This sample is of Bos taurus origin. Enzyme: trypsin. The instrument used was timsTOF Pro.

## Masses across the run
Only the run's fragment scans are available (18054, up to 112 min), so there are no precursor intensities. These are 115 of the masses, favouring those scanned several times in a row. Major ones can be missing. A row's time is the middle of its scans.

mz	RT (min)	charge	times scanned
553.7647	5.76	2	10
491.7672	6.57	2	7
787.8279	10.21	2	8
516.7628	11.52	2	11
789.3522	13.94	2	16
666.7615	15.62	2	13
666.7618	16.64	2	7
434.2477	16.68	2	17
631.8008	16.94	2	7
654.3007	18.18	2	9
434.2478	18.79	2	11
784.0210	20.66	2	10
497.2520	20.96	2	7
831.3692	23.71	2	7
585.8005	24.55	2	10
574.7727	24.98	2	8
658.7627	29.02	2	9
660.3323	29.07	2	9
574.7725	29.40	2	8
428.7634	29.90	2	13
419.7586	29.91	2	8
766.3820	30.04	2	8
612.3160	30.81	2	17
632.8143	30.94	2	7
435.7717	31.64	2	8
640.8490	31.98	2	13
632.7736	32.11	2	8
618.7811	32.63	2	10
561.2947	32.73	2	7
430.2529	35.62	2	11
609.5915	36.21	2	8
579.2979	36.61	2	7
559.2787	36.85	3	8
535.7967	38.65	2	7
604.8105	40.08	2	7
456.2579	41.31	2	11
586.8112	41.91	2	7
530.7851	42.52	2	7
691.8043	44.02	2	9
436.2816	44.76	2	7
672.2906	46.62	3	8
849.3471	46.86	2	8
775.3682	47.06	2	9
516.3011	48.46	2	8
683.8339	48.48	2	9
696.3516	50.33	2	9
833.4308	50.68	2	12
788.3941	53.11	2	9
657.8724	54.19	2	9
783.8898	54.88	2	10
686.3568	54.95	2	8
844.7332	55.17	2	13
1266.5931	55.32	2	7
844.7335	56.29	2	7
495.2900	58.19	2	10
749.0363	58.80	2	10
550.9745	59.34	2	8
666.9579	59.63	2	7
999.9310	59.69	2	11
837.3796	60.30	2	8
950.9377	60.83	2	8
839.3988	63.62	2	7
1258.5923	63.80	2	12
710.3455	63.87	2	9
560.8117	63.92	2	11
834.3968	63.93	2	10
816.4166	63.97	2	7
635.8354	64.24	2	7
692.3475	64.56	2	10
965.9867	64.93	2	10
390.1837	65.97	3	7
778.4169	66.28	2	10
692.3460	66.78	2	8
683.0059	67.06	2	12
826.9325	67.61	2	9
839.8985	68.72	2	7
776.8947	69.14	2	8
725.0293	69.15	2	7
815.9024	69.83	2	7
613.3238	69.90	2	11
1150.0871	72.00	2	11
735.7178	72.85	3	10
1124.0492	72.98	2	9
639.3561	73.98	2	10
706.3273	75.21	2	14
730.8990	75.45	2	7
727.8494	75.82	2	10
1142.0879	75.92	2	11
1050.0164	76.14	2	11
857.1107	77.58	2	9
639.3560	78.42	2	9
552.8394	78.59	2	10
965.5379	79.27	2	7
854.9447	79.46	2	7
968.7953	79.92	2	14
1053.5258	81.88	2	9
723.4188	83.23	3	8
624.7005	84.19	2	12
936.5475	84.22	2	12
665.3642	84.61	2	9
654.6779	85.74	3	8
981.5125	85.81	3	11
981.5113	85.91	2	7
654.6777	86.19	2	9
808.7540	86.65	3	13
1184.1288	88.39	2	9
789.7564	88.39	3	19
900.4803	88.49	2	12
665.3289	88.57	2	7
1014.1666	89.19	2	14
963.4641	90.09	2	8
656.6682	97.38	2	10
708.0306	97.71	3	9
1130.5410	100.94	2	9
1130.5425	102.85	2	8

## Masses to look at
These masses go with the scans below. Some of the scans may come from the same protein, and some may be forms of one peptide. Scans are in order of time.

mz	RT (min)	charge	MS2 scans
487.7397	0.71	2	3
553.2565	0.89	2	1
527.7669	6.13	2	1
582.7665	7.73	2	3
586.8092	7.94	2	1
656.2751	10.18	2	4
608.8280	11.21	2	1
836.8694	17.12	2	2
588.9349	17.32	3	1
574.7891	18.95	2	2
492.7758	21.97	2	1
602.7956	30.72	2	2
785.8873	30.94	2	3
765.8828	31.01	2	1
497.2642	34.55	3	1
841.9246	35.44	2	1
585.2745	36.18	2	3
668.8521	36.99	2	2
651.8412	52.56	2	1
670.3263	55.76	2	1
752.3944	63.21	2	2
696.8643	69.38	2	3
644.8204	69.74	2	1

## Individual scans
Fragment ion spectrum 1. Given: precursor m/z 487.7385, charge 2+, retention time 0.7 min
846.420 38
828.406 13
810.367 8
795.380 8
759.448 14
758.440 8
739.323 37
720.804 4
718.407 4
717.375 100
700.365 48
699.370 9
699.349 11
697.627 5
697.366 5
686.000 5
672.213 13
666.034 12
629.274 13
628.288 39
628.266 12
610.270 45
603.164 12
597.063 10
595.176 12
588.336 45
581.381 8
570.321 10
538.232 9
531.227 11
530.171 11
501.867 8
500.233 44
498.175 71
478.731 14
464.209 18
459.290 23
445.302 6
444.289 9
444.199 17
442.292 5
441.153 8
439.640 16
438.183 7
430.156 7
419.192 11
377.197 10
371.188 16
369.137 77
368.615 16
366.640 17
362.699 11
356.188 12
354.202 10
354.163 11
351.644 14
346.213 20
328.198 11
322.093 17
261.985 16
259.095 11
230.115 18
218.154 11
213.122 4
ID: QEEELQAK (0.99)
Peak annotations: 717.375 y6; 369.137 b3-H2O; 498.175 b4-H2O; 588.336 y5; 500.233 EELQ internal; 846.420 y7; 739.323 b6-H2O; 459.290 y4; 346.213 y3; 230.115 a2; 478.731 prec-H2O++; 629.274 b5; 828.406 y7-H2O; 218.154 y2; 328.198 y3-H2O; 570.321 y5-H2O; 699.370 y6-H2O; 810.367 b7-H2O

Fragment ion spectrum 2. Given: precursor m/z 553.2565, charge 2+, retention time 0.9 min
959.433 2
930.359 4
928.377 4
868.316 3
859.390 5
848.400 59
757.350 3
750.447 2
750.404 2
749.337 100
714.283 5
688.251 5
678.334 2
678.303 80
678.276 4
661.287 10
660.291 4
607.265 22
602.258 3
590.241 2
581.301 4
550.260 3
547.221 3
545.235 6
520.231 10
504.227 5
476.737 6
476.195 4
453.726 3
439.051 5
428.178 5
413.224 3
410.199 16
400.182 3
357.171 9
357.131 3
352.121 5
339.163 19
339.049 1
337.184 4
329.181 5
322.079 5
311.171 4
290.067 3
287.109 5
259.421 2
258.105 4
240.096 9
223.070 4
ID: EQVAASESER (0.99)
Peak annotations: 749.337 y7; 678.303 y6; 848.400 y8; 607.265 y5; 339.163 b3-H2O; 410.199 b4-H2O; 520.231 y4; 357.171 b3; 240.096 b2-H2O; 329.181 a3; 258.105 b2; 660.291 y6-H2O; 590.241 y5-NH3; 959.433 y9-NH3

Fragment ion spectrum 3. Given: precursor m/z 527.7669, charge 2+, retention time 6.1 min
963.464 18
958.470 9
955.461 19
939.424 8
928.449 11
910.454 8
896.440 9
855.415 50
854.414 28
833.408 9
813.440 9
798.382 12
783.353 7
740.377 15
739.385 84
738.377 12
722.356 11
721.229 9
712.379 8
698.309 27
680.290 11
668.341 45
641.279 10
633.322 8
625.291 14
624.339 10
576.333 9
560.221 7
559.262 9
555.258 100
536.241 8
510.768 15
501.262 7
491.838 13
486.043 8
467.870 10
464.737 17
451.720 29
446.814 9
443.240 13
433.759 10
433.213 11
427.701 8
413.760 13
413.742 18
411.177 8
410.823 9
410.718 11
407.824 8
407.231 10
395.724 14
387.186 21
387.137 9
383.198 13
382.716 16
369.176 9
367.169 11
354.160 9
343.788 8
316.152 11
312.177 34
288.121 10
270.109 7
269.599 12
ID: VTDAIGADHR (0.99)
Peak annotations: 555.258 y5; 739.385 y7; 668.341 y6; 312.177 y2; 854.414 y8; 387.186 b4; 955.461 y9; 722.356 y7-NH3; 316.152 b3; 288.121 TDA internal; 369.176 b4-H2O; 270.109 TDA-H2O internal

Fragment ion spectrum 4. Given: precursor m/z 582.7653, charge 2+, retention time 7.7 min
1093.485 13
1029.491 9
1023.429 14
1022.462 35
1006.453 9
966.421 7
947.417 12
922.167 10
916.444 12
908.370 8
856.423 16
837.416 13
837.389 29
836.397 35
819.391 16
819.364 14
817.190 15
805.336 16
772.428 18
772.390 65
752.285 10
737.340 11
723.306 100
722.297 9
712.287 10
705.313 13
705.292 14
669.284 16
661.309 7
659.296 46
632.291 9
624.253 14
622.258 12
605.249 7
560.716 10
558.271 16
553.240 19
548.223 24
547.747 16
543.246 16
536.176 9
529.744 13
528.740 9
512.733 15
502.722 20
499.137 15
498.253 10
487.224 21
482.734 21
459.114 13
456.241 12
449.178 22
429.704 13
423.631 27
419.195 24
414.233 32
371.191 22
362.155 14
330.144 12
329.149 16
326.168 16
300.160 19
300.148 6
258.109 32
ID: AAGELTM(ox)DGQR (0.99)
Peak annotations: 723.306 y6; 772.390 y7-CH4SO; 1022.462 y9; 836.397 y7; 258.109 AGE internal; 371.191 AGEL internal; 502.722 y9-H2O++; 329.149 b4; 805.336 b8; 362.155 y6++; 819.364 y7-NH3; 705.292 y6-H2O; 1093.485 y10; 622.258 y5; 947.417 y8-H2O; 1029.491 y10-CH4SO

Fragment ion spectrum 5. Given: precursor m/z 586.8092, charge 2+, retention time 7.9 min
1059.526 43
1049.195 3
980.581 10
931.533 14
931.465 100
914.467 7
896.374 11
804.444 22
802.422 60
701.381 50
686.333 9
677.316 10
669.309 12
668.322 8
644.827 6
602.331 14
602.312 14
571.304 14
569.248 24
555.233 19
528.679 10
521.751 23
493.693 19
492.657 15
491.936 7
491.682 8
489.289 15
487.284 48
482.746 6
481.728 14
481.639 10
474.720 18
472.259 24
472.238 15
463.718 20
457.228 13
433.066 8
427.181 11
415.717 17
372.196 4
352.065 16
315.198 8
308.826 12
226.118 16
ID: LQETVDPDKK (0.99)
Peak annotations: 931.465 y8; 802.422 y7; 701.381 y6; 487.284 y4; 1059.526 y9; 521.751 y9-NH3++; 472.238 b4; 571.304 b5; 602.312 y5; 457.228 y8-H2O++; 669.309 b6-NH3; 427.181 VDPD internal; 686.333 b6; 668.322 b6-H2O

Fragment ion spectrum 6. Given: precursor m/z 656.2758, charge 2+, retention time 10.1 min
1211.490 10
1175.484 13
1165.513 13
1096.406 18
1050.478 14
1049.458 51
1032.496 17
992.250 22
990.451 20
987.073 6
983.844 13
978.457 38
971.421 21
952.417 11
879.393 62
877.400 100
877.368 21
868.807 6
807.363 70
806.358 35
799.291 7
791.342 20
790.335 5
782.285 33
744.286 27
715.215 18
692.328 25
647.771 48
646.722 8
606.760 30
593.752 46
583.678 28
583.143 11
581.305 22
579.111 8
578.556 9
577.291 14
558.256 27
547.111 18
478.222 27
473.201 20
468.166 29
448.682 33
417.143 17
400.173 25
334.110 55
ID: M(ox)DATANDVTSDR (0.99)
Peak annotations: 877.400 y8; 334.110 b3; 647.771 prec-NH3++; 978.457 y9; 806.358 y7; 478.222 y4; 692.328 y6; 417.143 b4-H2O; 577.291 y5

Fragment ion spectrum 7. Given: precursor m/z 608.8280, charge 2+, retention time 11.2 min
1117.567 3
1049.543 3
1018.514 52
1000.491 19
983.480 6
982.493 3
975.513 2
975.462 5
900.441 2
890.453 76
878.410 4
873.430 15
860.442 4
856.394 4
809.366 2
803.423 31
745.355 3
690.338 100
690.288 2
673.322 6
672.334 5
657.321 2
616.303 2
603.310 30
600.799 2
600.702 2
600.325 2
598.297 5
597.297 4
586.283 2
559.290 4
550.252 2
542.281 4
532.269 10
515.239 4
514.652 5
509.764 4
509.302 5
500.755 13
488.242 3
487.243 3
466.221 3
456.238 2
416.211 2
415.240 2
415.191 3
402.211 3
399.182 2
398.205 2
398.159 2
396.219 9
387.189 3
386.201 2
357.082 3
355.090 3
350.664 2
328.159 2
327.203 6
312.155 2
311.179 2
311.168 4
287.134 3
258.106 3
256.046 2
ID: VVQSISAQQEK (0.99)
Peak annotations: 690.338 y6; 890.453 y8; 1018.514 y9; 803.423 y7; 603.310 y5; 1000.491 y9-H2O; 873.430 y8-NH3; 500.755 y9-H2O++; 532.269 y4; 396.219 b4-H2O; 673.322 y6-NH3; 327.203 b3; 509.302 b5-H2O; 672.334 y6-H2O; 515.239 y4-NH3; 559.290 y10++; 509.764 y9++; 415.191 SAQQ internal; 1117.567 y10; 387.189 y3-NH3; 287.134 SAQ internal; 258.106 QE internal; 402.211 y7++; 328.159 AQQ internal; 386.201 y3-H2O; 586.283 y5-NH3; 600.325 prec-NH3++; 416.211 QSIS internal

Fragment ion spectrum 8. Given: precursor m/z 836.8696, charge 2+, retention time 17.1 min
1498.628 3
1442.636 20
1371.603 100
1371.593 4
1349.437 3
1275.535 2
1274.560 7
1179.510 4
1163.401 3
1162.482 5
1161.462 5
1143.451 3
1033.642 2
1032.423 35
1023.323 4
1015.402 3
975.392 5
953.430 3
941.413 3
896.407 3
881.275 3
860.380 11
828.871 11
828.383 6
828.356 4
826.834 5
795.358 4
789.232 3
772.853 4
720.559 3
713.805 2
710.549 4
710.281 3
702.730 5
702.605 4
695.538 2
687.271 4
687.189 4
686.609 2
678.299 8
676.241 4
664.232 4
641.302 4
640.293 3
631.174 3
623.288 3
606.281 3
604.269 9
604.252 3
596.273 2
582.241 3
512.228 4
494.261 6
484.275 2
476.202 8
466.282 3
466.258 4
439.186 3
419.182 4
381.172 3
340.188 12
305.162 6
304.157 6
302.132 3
ID: ETAPLEGDQQQGDER (0.99)
Peak annotations: 1371.603 y12; 1032.423 y9; 1442.636 y13; 860.380 y7; 604.269 y5; 476.202 y4; 1274.560 y11; 304.157 y2; 494.261 b5-H2O; 1161.462 y10; 975.392 y8; 512.228 PLEGD internal; 795.358 b8-H2O; 1179.510 b11-H2O; 828.356 prec-NH3++; 641.302 b6; 419.182 y3; 302.132 b3; 941.413 b9; 381.172 b4-H2O; 1498.628 b14; 1015.402 y9-NH3; 1143.451 y10-H2O; 623.288 b6-H2O

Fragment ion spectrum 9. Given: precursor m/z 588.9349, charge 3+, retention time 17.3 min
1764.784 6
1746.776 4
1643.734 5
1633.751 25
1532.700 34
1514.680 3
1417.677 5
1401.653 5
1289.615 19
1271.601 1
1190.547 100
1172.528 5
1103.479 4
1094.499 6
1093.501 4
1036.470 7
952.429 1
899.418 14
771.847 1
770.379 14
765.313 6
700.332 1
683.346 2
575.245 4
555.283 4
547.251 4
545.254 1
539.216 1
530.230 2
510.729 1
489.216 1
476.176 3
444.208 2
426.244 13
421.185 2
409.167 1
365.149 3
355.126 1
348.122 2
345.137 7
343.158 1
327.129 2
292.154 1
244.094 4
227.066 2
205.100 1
ID: MTDQVPGHESQEPGPR (0.99)
Peak annotations: 1190.547 y11; 1532.700 y14; 1633.751 y15; 1289.615 y12; 770.379 y7; 899.418 y8; 426.244 y4; 1036.470 y9; 345.137 TDQ internal; 1764.784 prec; 1417.677 y13; 1172.528 y11-H2O; 575.245 b5; 1093.501 y10; 547.251 y10++; 555.283 y5; 1514.680 y14-H2O; 476.176 b4; 444.208 TDQV internal; 683.346 y6; 327.129 TDQ-H2O internal; 348.122 b3; 1271.601 y12-H2O; 700.332 y13-H2O++; 343.158 DQV internal; 545.254 y15+++; 205.100 a2; 489.216 b9-H2O++

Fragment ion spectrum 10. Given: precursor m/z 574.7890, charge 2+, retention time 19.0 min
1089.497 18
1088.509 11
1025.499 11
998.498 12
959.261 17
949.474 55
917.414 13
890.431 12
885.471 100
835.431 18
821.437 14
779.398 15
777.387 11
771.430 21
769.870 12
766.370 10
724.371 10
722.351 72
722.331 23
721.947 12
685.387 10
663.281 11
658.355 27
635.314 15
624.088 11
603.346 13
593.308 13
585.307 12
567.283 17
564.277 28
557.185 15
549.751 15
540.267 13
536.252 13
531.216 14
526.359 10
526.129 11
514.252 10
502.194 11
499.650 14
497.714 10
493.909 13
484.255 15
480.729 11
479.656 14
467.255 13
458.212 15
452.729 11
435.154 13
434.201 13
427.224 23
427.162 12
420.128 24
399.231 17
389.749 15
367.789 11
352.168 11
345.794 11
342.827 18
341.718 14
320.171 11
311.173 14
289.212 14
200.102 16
ID: AQNLSAM(ox)EIR (0.99)
Peak annotations: 885.471 y8-CH4SO; 722.351 y6; 949.474 y8; 564.277 y4; 427.224 b4; 771.430 y7-CH4SO; 835.431 y7; 399.231 y3-H2O; 567.283 b6-H2O; 200.102 b2; 635.314 y5; 435.154 SAM(ox)E internal; 514.252 b5

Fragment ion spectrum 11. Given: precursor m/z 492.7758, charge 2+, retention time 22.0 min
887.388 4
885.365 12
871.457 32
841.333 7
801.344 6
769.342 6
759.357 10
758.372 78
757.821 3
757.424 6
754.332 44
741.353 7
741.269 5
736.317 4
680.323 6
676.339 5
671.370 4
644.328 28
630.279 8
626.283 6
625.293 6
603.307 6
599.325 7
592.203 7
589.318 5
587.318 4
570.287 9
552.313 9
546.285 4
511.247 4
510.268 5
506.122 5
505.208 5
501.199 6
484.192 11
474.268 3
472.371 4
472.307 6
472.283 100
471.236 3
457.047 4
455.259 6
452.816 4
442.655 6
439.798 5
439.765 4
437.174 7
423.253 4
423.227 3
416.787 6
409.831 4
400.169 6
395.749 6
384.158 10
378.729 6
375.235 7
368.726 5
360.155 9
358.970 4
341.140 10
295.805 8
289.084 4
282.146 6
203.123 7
ID: ILNGDPTVR (0.99)
Peak annotations: 472.283 y4; 758.372 y7; 871.457 y8; 644.328 y6; 570.287 y5-NH3; 375.235 y3; 741.353 y7-NH3; 455.259 y4-NH3; 587.318 y5

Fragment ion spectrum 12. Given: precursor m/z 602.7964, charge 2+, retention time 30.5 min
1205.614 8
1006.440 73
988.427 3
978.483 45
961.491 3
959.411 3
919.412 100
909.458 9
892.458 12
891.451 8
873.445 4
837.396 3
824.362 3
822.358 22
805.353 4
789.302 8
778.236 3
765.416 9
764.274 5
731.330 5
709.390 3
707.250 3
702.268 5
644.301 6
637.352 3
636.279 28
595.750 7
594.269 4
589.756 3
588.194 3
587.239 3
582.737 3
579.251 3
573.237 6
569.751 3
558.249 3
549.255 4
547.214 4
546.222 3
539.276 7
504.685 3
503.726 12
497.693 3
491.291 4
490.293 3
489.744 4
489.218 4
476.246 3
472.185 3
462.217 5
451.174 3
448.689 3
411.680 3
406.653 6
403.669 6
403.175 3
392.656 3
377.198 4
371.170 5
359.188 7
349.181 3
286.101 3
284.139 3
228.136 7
ID: VVSPWSSEDAK (0.99)
Peak annotations: 919.412 y8; 1006.440 y9; 636.279 y6; 822.358 y7; 503.726 y9++; 462.217 y4; 702.268 PWSSED internal; 371.170 SPW internal; 549.255 y5; 587.239 PWSSE internal; 988.427 y9-H2O; 411.680 y7++; 284.139 PW internal

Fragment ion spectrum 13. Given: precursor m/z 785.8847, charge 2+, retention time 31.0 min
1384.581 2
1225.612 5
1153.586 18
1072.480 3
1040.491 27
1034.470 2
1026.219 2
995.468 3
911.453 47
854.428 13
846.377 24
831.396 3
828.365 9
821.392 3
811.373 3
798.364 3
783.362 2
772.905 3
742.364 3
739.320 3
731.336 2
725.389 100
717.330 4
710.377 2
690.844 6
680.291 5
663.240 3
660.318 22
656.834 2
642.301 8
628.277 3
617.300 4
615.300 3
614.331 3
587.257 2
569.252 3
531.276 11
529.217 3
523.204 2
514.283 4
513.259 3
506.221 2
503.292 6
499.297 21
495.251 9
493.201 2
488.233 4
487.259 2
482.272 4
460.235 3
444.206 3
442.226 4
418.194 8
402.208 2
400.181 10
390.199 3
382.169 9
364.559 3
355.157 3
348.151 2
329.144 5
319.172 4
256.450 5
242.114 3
ID: ATSSALEGEPEPQVR (0.90)
Peak annotations: 725.389 y6; 911.453 y8; 1040.491 y9; 846.377 b9; 660.318 b7; 499.297 y4; 1153.586 y10; 854.428 y7; 531.276 b6; 400.181 b5-H2O; 828.365 b9-H2O; 642.301 b7-H2O; 418.194 b5; 690.844 y13-H2O++; 329.144 b4-H2O; 717.330 b8; 482.272 y4-NH3; 513.259 b6-H2O; 355.157 EPQ internal; 242.114 b3-H2O; 390.199 a5; 1072.480 b11

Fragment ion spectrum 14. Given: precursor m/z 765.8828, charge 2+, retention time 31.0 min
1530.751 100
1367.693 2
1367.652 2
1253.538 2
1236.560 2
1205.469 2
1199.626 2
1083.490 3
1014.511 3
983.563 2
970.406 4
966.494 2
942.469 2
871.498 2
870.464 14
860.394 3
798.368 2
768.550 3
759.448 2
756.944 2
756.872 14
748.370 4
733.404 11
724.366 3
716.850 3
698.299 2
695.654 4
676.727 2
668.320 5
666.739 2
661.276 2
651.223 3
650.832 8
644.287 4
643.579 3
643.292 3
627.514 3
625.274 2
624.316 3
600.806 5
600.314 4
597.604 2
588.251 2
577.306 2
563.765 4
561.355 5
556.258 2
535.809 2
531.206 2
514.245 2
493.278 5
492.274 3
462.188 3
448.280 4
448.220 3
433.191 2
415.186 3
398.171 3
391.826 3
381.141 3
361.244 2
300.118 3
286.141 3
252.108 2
ID: ETTESLHGDISTLK (0.99)
Peak annotations: 1530.751 prec; 870.464 y8; 756.872 prec-H2O++; 733.404 y7; 650.832 y12++; 561.355 y5; 970.406 b9; 448.280 y4; 600.314 y11++; 286.141 GDI internal; 1083.490 b10; 492.274 y9++; 643.292 b6-H2O; 983.563 y9; 798.368 b7; 361.244 y3; 1199.626 y11

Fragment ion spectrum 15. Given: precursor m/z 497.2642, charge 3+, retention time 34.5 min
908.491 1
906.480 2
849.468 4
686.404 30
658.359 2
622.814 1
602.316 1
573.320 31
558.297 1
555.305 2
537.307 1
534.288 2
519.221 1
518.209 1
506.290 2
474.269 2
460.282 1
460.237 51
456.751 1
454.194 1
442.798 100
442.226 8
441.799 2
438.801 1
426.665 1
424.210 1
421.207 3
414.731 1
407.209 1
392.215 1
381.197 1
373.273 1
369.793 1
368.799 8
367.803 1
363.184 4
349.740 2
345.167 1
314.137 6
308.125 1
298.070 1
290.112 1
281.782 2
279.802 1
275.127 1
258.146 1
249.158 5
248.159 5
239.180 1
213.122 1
ID: unknown

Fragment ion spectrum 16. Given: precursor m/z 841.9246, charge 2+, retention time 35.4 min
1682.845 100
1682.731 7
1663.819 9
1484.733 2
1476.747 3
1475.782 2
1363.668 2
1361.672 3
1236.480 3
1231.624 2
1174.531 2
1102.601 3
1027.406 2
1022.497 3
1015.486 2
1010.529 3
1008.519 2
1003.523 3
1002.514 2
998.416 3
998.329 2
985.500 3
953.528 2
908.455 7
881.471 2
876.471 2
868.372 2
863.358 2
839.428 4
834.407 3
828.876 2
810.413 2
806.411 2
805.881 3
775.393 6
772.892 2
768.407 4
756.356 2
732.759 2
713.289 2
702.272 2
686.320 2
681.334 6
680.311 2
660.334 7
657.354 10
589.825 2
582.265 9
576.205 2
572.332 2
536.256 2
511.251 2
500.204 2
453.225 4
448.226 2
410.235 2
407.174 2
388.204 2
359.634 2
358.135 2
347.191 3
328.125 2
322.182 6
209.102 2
ID: AHLMEVQVNGGTVAEK (0.99)
Peak annotations: 1682.845 prec; 582.265 b5; 908.455 b8; 660.334 b13-NH3++; 775.393 y8; 322.182 b3; 681.334 b6; 453.225 b4; 1361.672 y13; 347.191 y3; 985.500 y10-NH3; 1022.497 b9; 209.102 b2; 806.411 y15++; 388.204 y8++; 1002.514 y10

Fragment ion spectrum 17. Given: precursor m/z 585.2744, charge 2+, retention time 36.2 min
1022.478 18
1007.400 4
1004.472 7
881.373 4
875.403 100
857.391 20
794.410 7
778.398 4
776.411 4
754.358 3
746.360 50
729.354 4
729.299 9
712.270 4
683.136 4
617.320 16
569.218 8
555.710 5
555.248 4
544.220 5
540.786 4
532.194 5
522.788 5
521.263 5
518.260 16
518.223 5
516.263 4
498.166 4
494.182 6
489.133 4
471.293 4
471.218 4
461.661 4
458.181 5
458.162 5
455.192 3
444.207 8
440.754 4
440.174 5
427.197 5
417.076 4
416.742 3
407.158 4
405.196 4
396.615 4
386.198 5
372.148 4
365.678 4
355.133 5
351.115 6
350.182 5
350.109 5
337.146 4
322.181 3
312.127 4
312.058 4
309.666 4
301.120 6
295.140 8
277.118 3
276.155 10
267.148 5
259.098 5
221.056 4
ID: FFEEVNDAAK (0.99)
Peak annotations: 875.403 y8; 746.360 y7; 857.391 y8-H2O; 1022.478 y9; 617.320 y6; 518.260 y5; 295.140 b2; 1004.472 y9-H2O; 267.148 a2; 386.198 y4-H2O; 458.181 EVND internal; 372.148 NDAA internal; 881.373 b7; 729.354 y7-NH3; 277.118 FE internal

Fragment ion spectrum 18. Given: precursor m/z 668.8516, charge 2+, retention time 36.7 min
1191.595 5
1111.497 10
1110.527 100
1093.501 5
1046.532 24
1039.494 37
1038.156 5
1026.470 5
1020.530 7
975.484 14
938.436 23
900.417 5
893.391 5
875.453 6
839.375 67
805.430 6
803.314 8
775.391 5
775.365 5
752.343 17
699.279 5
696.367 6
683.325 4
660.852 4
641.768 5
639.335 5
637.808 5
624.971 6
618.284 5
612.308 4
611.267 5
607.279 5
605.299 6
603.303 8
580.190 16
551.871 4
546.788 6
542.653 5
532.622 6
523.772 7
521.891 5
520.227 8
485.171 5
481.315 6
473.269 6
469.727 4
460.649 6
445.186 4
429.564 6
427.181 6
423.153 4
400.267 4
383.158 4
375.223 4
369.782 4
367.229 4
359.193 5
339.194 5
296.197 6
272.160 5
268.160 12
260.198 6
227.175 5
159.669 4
ID: IIATVSM(ox)TEDIK (0.99)
Peak annotations: 1110.527 y10; 839.375 y7; 1039.494 y9; 1046.532 y10-CH4SO; 938.436 y8; 752.343 y6; 603.303 y11-H2O++; 260.198 y2; 359.193 ATVS internal; 1093.501 y10-NH3; 227.175 b2; 272.160 ATV internal; 612.308 y11++; 375.223 y3; 469.727 y8++

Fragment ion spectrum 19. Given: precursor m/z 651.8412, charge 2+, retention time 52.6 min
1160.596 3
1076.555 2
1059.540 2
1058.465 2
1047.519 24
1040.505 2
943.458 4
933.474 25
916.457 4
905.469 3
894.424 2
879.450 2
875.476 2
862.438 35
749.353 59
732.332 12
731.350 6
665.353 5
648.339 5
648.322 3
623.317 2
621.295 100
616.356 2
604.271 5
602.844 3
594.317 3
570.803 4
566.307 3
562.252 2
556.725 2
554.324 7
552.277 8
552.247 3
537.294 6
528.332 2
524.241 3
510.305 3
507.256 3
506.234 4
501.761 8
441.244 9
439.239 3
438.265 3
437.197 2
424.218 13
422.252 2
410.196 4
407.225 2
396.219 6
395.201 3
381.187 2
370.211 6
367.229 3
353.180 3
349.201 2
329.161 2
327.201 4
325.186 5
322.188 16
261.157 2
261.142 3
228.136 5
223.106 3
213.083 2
ID: AALNALQPSDFR (0.99)
Peak annotations: 621.295 y5; 749.353 y6; 862.438 y7; 933.474 y8; 1047.519 y9; 322.188 y2; 424.218 b5-NH3; 732.332 y6-NH3; 441.244 b5; 554.324 b6; 370.211 b4; 731.350 y6-H2O; 537.294 b6-NH3; 604.271 y5-NH3; 665.353 b7-NH3; 916.457 y8-NH3; 506.234 y4-H2O; 1160.596 y10; 524.241 y4; 353.180 b4-NH3

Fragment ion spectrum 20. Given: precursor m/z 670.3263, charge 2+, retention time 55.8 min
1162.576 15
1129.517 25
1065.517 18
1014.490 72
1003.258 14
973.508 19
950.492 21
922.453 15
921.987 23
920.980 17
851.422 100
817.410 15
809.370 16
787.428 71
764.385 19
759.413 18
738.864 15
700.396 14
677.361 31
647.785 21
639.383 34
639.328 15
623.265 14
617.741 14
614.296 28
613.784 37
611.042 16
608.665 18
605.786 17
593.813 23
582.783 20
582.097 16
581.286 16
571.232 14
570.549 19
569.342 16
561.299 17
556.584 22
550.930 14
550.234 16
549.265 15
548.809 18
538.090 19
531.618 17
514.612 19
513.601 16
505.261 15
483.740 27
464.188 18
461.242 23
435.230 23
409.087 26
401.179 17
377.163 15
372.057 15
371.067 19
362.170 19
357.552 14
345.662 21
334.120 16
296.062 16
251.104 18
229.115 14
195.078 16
ID: LPDYSSLEIM(ox)R (0.99)
Peak annotations: 851.422 y7; 1014.490 y8; 787.428 y7-CH4SO; 613.784 y10++; 677.361 y5; 1129.517 y9; 435.230 y3; 950.492 y8-CH4SO; 764.385 y6; 1065.517 y9-CH4SO; 700.396 y6-CH4SO

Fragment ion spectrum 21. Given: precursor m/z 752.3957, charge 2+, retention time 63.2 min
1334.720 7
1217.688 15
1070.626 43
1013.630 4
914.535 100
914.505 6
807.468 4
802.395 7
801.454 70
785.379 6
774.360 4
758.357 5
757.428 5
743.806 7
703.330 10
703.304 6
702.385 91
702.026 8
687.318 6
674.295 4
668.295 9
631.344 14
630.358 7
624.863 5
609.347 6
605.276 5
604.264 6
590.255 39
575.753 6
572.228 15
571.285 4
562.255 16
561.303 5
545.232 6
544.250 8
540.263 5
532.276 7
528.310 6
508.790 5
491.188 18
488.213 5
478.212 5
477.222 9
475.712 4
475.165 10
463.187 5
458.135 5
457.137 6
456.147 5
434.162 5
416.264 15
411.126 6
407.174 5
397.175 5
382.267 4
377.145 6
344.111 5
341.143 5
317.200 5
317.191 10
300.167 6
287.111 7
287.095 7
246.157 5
ID: NGDFGVLVATNVAAR (0.99)
Peak annotations: 914.535 y9; 702.385 y7; 801.454 y8; 1070.626 y11; 590.255 b6; 491.188 b5; 562.255 a6; 1217.688 y12; 416.264 y4; 631.344 y6; 703.330 b7; 317.191 y3; 802.395 b8; 287.095 b3; 785.379 b8-NH3; 377.145 GDFG internal; 609.347 y12++; 300.167 y3-NH3; 246.157 y2; 434.162 b4; 463.187 a5; 1013.630 y10

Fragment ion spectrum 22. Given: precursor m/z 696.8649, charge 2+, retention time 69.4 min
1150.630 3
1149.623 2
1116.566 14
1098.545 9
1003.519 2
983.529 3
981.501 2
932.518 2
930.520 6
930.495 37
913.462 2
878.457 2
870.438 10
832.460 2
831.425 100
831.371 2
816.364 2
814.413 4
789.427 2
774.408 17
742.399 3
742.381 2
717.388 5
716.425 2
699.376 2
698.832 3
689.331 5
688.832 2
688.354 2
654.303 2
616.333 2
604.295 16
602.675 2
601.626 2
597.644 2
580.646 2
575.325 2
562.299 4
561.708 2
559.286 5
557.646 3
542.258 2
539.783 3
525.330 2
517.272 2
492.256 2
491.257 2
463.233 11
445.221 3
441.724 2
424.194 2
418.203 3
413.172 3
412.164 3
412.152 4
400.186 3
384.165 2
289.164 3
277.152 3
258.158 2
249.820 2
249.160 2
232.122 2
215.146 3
ID: YLWVGGLSVENR (0.99)
Peak annotations: 831.425 y8; 930.495 y9; 774.408 y7; 604.295 y5; 1116.566 y10; 463.233 b3; 717.388 y6; 814.413 y8-NH3; 562.299 b4; 418.203 y3; 277.152 b2; 445.221 b3-H2O; 400.186 y3-H2O; 289.164 y2; 249.160 a2; 913.462 y9-NH3; 517.272 y4; 688.354 prec-NH3++; 789.427 b7; 699.376 y6-H2O

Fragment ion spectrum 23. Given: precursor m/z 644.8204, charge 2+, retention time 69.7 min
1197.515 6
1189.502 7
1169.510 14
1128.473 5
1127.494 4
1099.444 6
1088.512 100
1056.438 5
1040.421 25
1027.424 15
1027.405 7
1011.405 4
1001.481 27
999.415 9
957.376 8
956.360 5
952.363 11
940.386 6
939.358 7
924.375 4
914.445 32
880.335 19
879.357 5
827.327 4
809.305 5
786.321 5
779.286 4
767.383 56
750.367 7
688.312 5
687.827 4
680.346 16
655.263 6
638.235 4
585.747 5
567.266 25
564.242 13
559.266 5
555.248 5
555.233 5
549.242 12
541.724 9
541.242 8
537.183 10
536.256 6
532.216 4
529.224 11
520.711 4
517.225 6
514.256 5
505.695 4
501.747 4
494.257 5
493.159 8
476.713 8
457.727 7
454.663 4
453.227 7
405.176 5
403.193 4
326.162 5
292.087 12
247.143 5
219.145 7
ID: VTSSFSLNMFR (0.99)
Peak annotations: 1088.512 y9; 767.383 y6; 914.445 y7; 1001.481 y8; 567.266 y4; 680.346 y5; 453.227 y3; 457.727 y7++; 750.367 y6-NH3; 536.256 y9-NH3++

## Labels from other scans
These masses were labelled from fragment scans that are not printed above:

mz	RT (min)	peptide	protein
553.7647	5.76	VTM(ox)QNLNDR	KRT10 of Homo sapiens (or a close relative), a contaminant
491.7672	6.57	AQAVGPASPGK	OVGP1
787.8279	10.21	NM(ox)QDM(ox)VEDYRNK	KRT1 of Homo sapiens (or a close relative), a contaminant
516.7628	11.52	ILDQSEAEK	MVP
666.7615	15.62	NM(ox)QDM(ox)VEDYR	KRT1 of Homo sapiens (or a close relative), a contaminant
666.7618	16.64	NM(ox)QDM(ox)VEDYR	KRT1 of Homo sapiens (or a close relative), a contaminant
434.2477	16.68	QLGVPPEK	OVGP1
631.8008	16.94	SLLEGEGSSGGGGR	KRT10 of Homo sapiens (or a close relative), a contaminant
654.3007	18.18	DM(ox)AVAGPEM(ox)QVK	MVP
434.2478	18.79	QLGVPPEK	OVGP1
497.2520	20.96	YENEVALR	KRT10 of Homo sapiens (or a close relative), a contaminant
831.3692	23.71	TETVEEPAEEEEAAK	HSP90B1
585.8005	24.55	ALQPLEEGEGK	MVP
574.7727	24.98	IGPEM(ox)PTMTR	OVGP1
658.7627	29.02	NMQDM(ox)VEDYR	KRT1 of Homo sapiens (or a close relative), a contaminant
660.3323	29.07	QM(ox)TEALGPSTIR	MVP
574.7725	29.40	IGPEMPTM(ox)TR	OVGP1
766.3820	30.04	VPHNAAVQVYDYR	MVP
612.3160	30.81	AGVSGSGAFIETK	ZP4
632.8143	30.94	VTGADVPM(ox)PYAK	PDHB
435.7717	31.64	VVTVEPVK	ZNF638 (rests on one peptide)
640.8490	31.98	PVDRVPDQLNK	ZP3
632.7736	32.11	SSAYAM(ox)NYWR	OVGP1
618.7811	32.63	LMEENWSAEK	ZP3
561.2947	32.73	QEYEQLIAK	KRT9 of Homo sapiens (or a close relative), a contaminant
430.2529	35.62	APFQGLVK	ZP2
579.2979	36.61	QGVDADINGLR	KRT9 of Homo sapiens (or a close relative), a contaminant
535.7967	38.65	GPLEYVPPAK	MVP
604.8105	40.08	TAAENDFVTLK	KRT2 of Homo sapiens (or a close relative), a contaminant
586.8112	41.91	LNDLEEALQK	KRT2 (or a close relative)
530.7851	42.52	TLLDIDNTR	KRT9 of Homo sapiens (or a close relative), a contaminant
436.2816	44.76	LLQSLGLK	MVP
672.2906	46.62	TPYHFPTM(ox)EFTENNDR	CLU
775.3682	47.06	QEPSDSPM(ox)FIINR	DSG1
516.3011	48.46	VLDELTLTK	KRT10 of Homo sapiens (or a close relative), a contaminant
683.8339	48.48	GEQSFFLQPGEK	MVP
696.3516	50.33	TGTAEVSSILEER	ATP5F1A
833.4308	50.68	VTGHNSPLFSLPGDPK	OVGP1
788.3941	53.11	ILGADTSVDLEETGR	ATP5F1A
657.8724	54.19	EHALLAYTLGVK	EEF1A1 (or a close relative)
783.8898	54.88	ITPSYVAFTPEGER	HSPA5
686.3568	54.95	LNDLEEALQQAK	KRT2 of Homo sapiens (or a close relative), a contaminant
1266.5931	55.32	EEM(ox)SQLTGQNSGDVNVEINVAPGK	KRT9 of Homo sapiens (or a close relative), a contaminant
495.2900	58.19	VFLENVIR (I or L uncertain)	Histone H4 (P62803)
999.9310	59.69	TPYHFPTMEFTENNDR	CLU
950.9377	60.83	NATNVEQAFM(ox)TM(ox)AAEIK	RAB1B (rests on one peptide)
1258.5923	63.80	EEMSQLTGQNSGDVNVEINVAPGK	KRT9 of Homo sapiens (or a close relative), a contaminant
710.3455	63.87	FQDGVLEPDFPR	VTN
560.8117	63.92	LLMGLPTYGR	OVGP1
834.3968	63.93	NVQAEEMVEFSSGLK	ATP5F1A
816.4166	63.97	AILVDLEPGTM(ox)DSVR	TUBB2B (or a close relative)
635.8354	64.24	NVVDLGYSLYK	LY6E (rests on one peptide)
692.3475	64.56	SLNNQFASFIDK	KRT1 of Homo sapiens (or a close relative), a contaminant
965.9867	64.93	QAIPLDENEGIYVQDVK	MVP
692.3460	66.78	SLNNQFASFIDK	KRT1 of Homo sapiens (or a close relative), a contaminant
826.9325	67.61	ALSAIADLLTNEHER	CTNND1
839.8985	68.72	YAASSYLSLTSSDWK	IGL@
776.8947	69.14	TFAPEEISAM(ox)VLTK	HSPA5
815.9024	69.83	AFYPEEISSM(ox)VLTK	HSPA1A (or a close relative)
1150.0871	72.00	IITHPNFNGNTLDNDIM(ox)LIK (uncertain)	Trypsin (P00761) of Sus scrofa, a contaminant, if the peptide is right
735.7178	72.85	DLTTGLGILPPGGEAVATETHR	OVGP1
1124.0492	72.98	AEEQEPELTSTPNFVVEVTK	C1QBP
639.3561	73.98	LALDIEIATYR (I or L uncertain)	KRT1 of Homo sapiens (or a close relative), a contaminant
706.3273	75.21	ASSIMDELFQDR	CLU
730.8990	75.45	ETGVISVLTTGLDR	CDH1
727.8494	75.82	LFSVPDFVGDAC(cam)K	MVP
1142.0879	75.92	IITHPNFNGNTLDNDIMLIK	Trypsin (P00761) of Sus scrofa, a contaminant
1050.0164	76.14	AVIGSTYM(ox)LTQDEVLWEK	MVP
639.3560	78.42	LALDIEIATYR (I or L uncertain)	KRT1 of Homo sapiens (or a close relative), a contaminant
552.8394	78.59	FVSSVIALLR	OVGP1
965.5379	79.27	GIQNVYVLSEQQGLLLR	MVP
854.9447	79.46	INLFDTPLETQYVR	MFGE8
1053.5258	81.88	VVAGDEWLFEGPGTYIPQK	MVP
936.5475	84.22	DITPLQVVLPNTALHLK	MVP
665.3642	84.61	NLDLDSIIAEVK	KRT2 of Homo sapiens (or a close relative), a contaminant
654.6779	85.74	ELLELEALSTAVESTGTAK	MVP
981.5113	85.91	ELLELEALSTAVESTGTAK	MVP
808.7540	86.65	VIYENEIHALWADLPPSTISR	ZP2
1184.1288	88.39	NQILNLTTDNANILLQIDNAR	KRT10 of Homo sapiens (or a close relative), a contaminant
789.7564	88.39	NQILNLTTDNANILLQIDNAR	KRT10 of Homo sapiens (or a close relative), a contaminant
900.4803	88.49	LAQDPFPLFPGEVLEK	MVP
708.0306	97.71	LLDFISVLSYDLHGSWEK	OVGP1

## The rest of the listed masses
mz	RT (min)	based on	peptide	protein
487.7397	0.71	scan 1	QEEELQAK	MYH10
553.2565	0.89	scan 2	EQVAASESER	NASP
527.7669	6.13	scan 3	VTDAIGADHR	DHODH
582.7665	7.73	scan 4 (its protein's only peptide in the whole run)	AAGELTM(ox)DGQR	FCGBP (rests on one peptide)
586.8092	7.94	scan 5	LQETVDPDKK	CARS1
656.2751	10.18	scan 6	M(ox)DATANDVTSDR	PDIA4
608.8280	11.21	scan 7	VVQSISAQQEK	ATP5PB
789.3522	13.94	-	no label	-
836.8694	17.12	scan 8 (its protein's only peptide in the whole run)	ETAPLEGDQQQGDER	YBX2 (rests on one peptide)
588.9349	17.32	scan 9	MTDQVPGHESQEPGPR	TLE6
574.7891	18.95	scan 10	AQNLSAM(ox)EIR	IARS2
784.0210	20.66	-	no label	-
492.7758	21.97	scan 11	ILNGDPTVR	CROT
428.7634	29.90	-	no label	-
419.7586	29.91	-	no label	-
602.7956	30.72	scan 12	VVSPWSSEDAK	PDHB
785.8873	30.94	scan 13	ATSSALEGEPEPQVR	AIFM1
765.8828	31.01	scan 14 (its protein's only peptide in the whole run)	ETTESLHGDISTLK	NUP214 (rests on one peptide)
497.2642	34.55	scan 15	no label	-
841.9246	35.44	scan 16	AHLMEVQVNGGTVAEK	RPL3
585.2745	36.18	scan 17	FFEEVNDAAK	ACADVL
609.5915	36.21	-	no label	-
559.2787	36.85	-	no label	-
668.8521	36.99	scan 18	IIATVSM(ox)TEDIK	EIF4G1
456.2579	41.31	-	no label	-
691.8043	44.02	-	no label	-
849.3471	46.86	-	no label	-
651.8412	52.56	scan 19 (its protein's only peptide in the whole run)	AALNALQPSDFR	VMA21 (rests on one peptide)
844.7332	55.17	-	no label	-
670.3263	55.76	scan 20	LPDYSSLEIM(ox)R	TRIP12
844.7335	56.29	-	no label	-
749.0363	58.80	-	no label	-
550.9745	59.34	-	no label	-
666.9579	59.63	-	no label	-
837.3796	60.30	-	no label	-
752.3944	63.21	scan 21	NGDFGVLVATNVAAR	DDX21
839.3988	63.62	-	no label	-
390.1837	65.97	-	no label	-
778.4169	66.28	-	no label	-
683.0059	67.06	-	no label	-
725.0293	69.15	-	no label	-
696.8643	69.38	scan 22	YLWVGGLSVENR	NLRP5
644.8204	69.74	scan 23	VTSSFSLNMFR	LAMP1
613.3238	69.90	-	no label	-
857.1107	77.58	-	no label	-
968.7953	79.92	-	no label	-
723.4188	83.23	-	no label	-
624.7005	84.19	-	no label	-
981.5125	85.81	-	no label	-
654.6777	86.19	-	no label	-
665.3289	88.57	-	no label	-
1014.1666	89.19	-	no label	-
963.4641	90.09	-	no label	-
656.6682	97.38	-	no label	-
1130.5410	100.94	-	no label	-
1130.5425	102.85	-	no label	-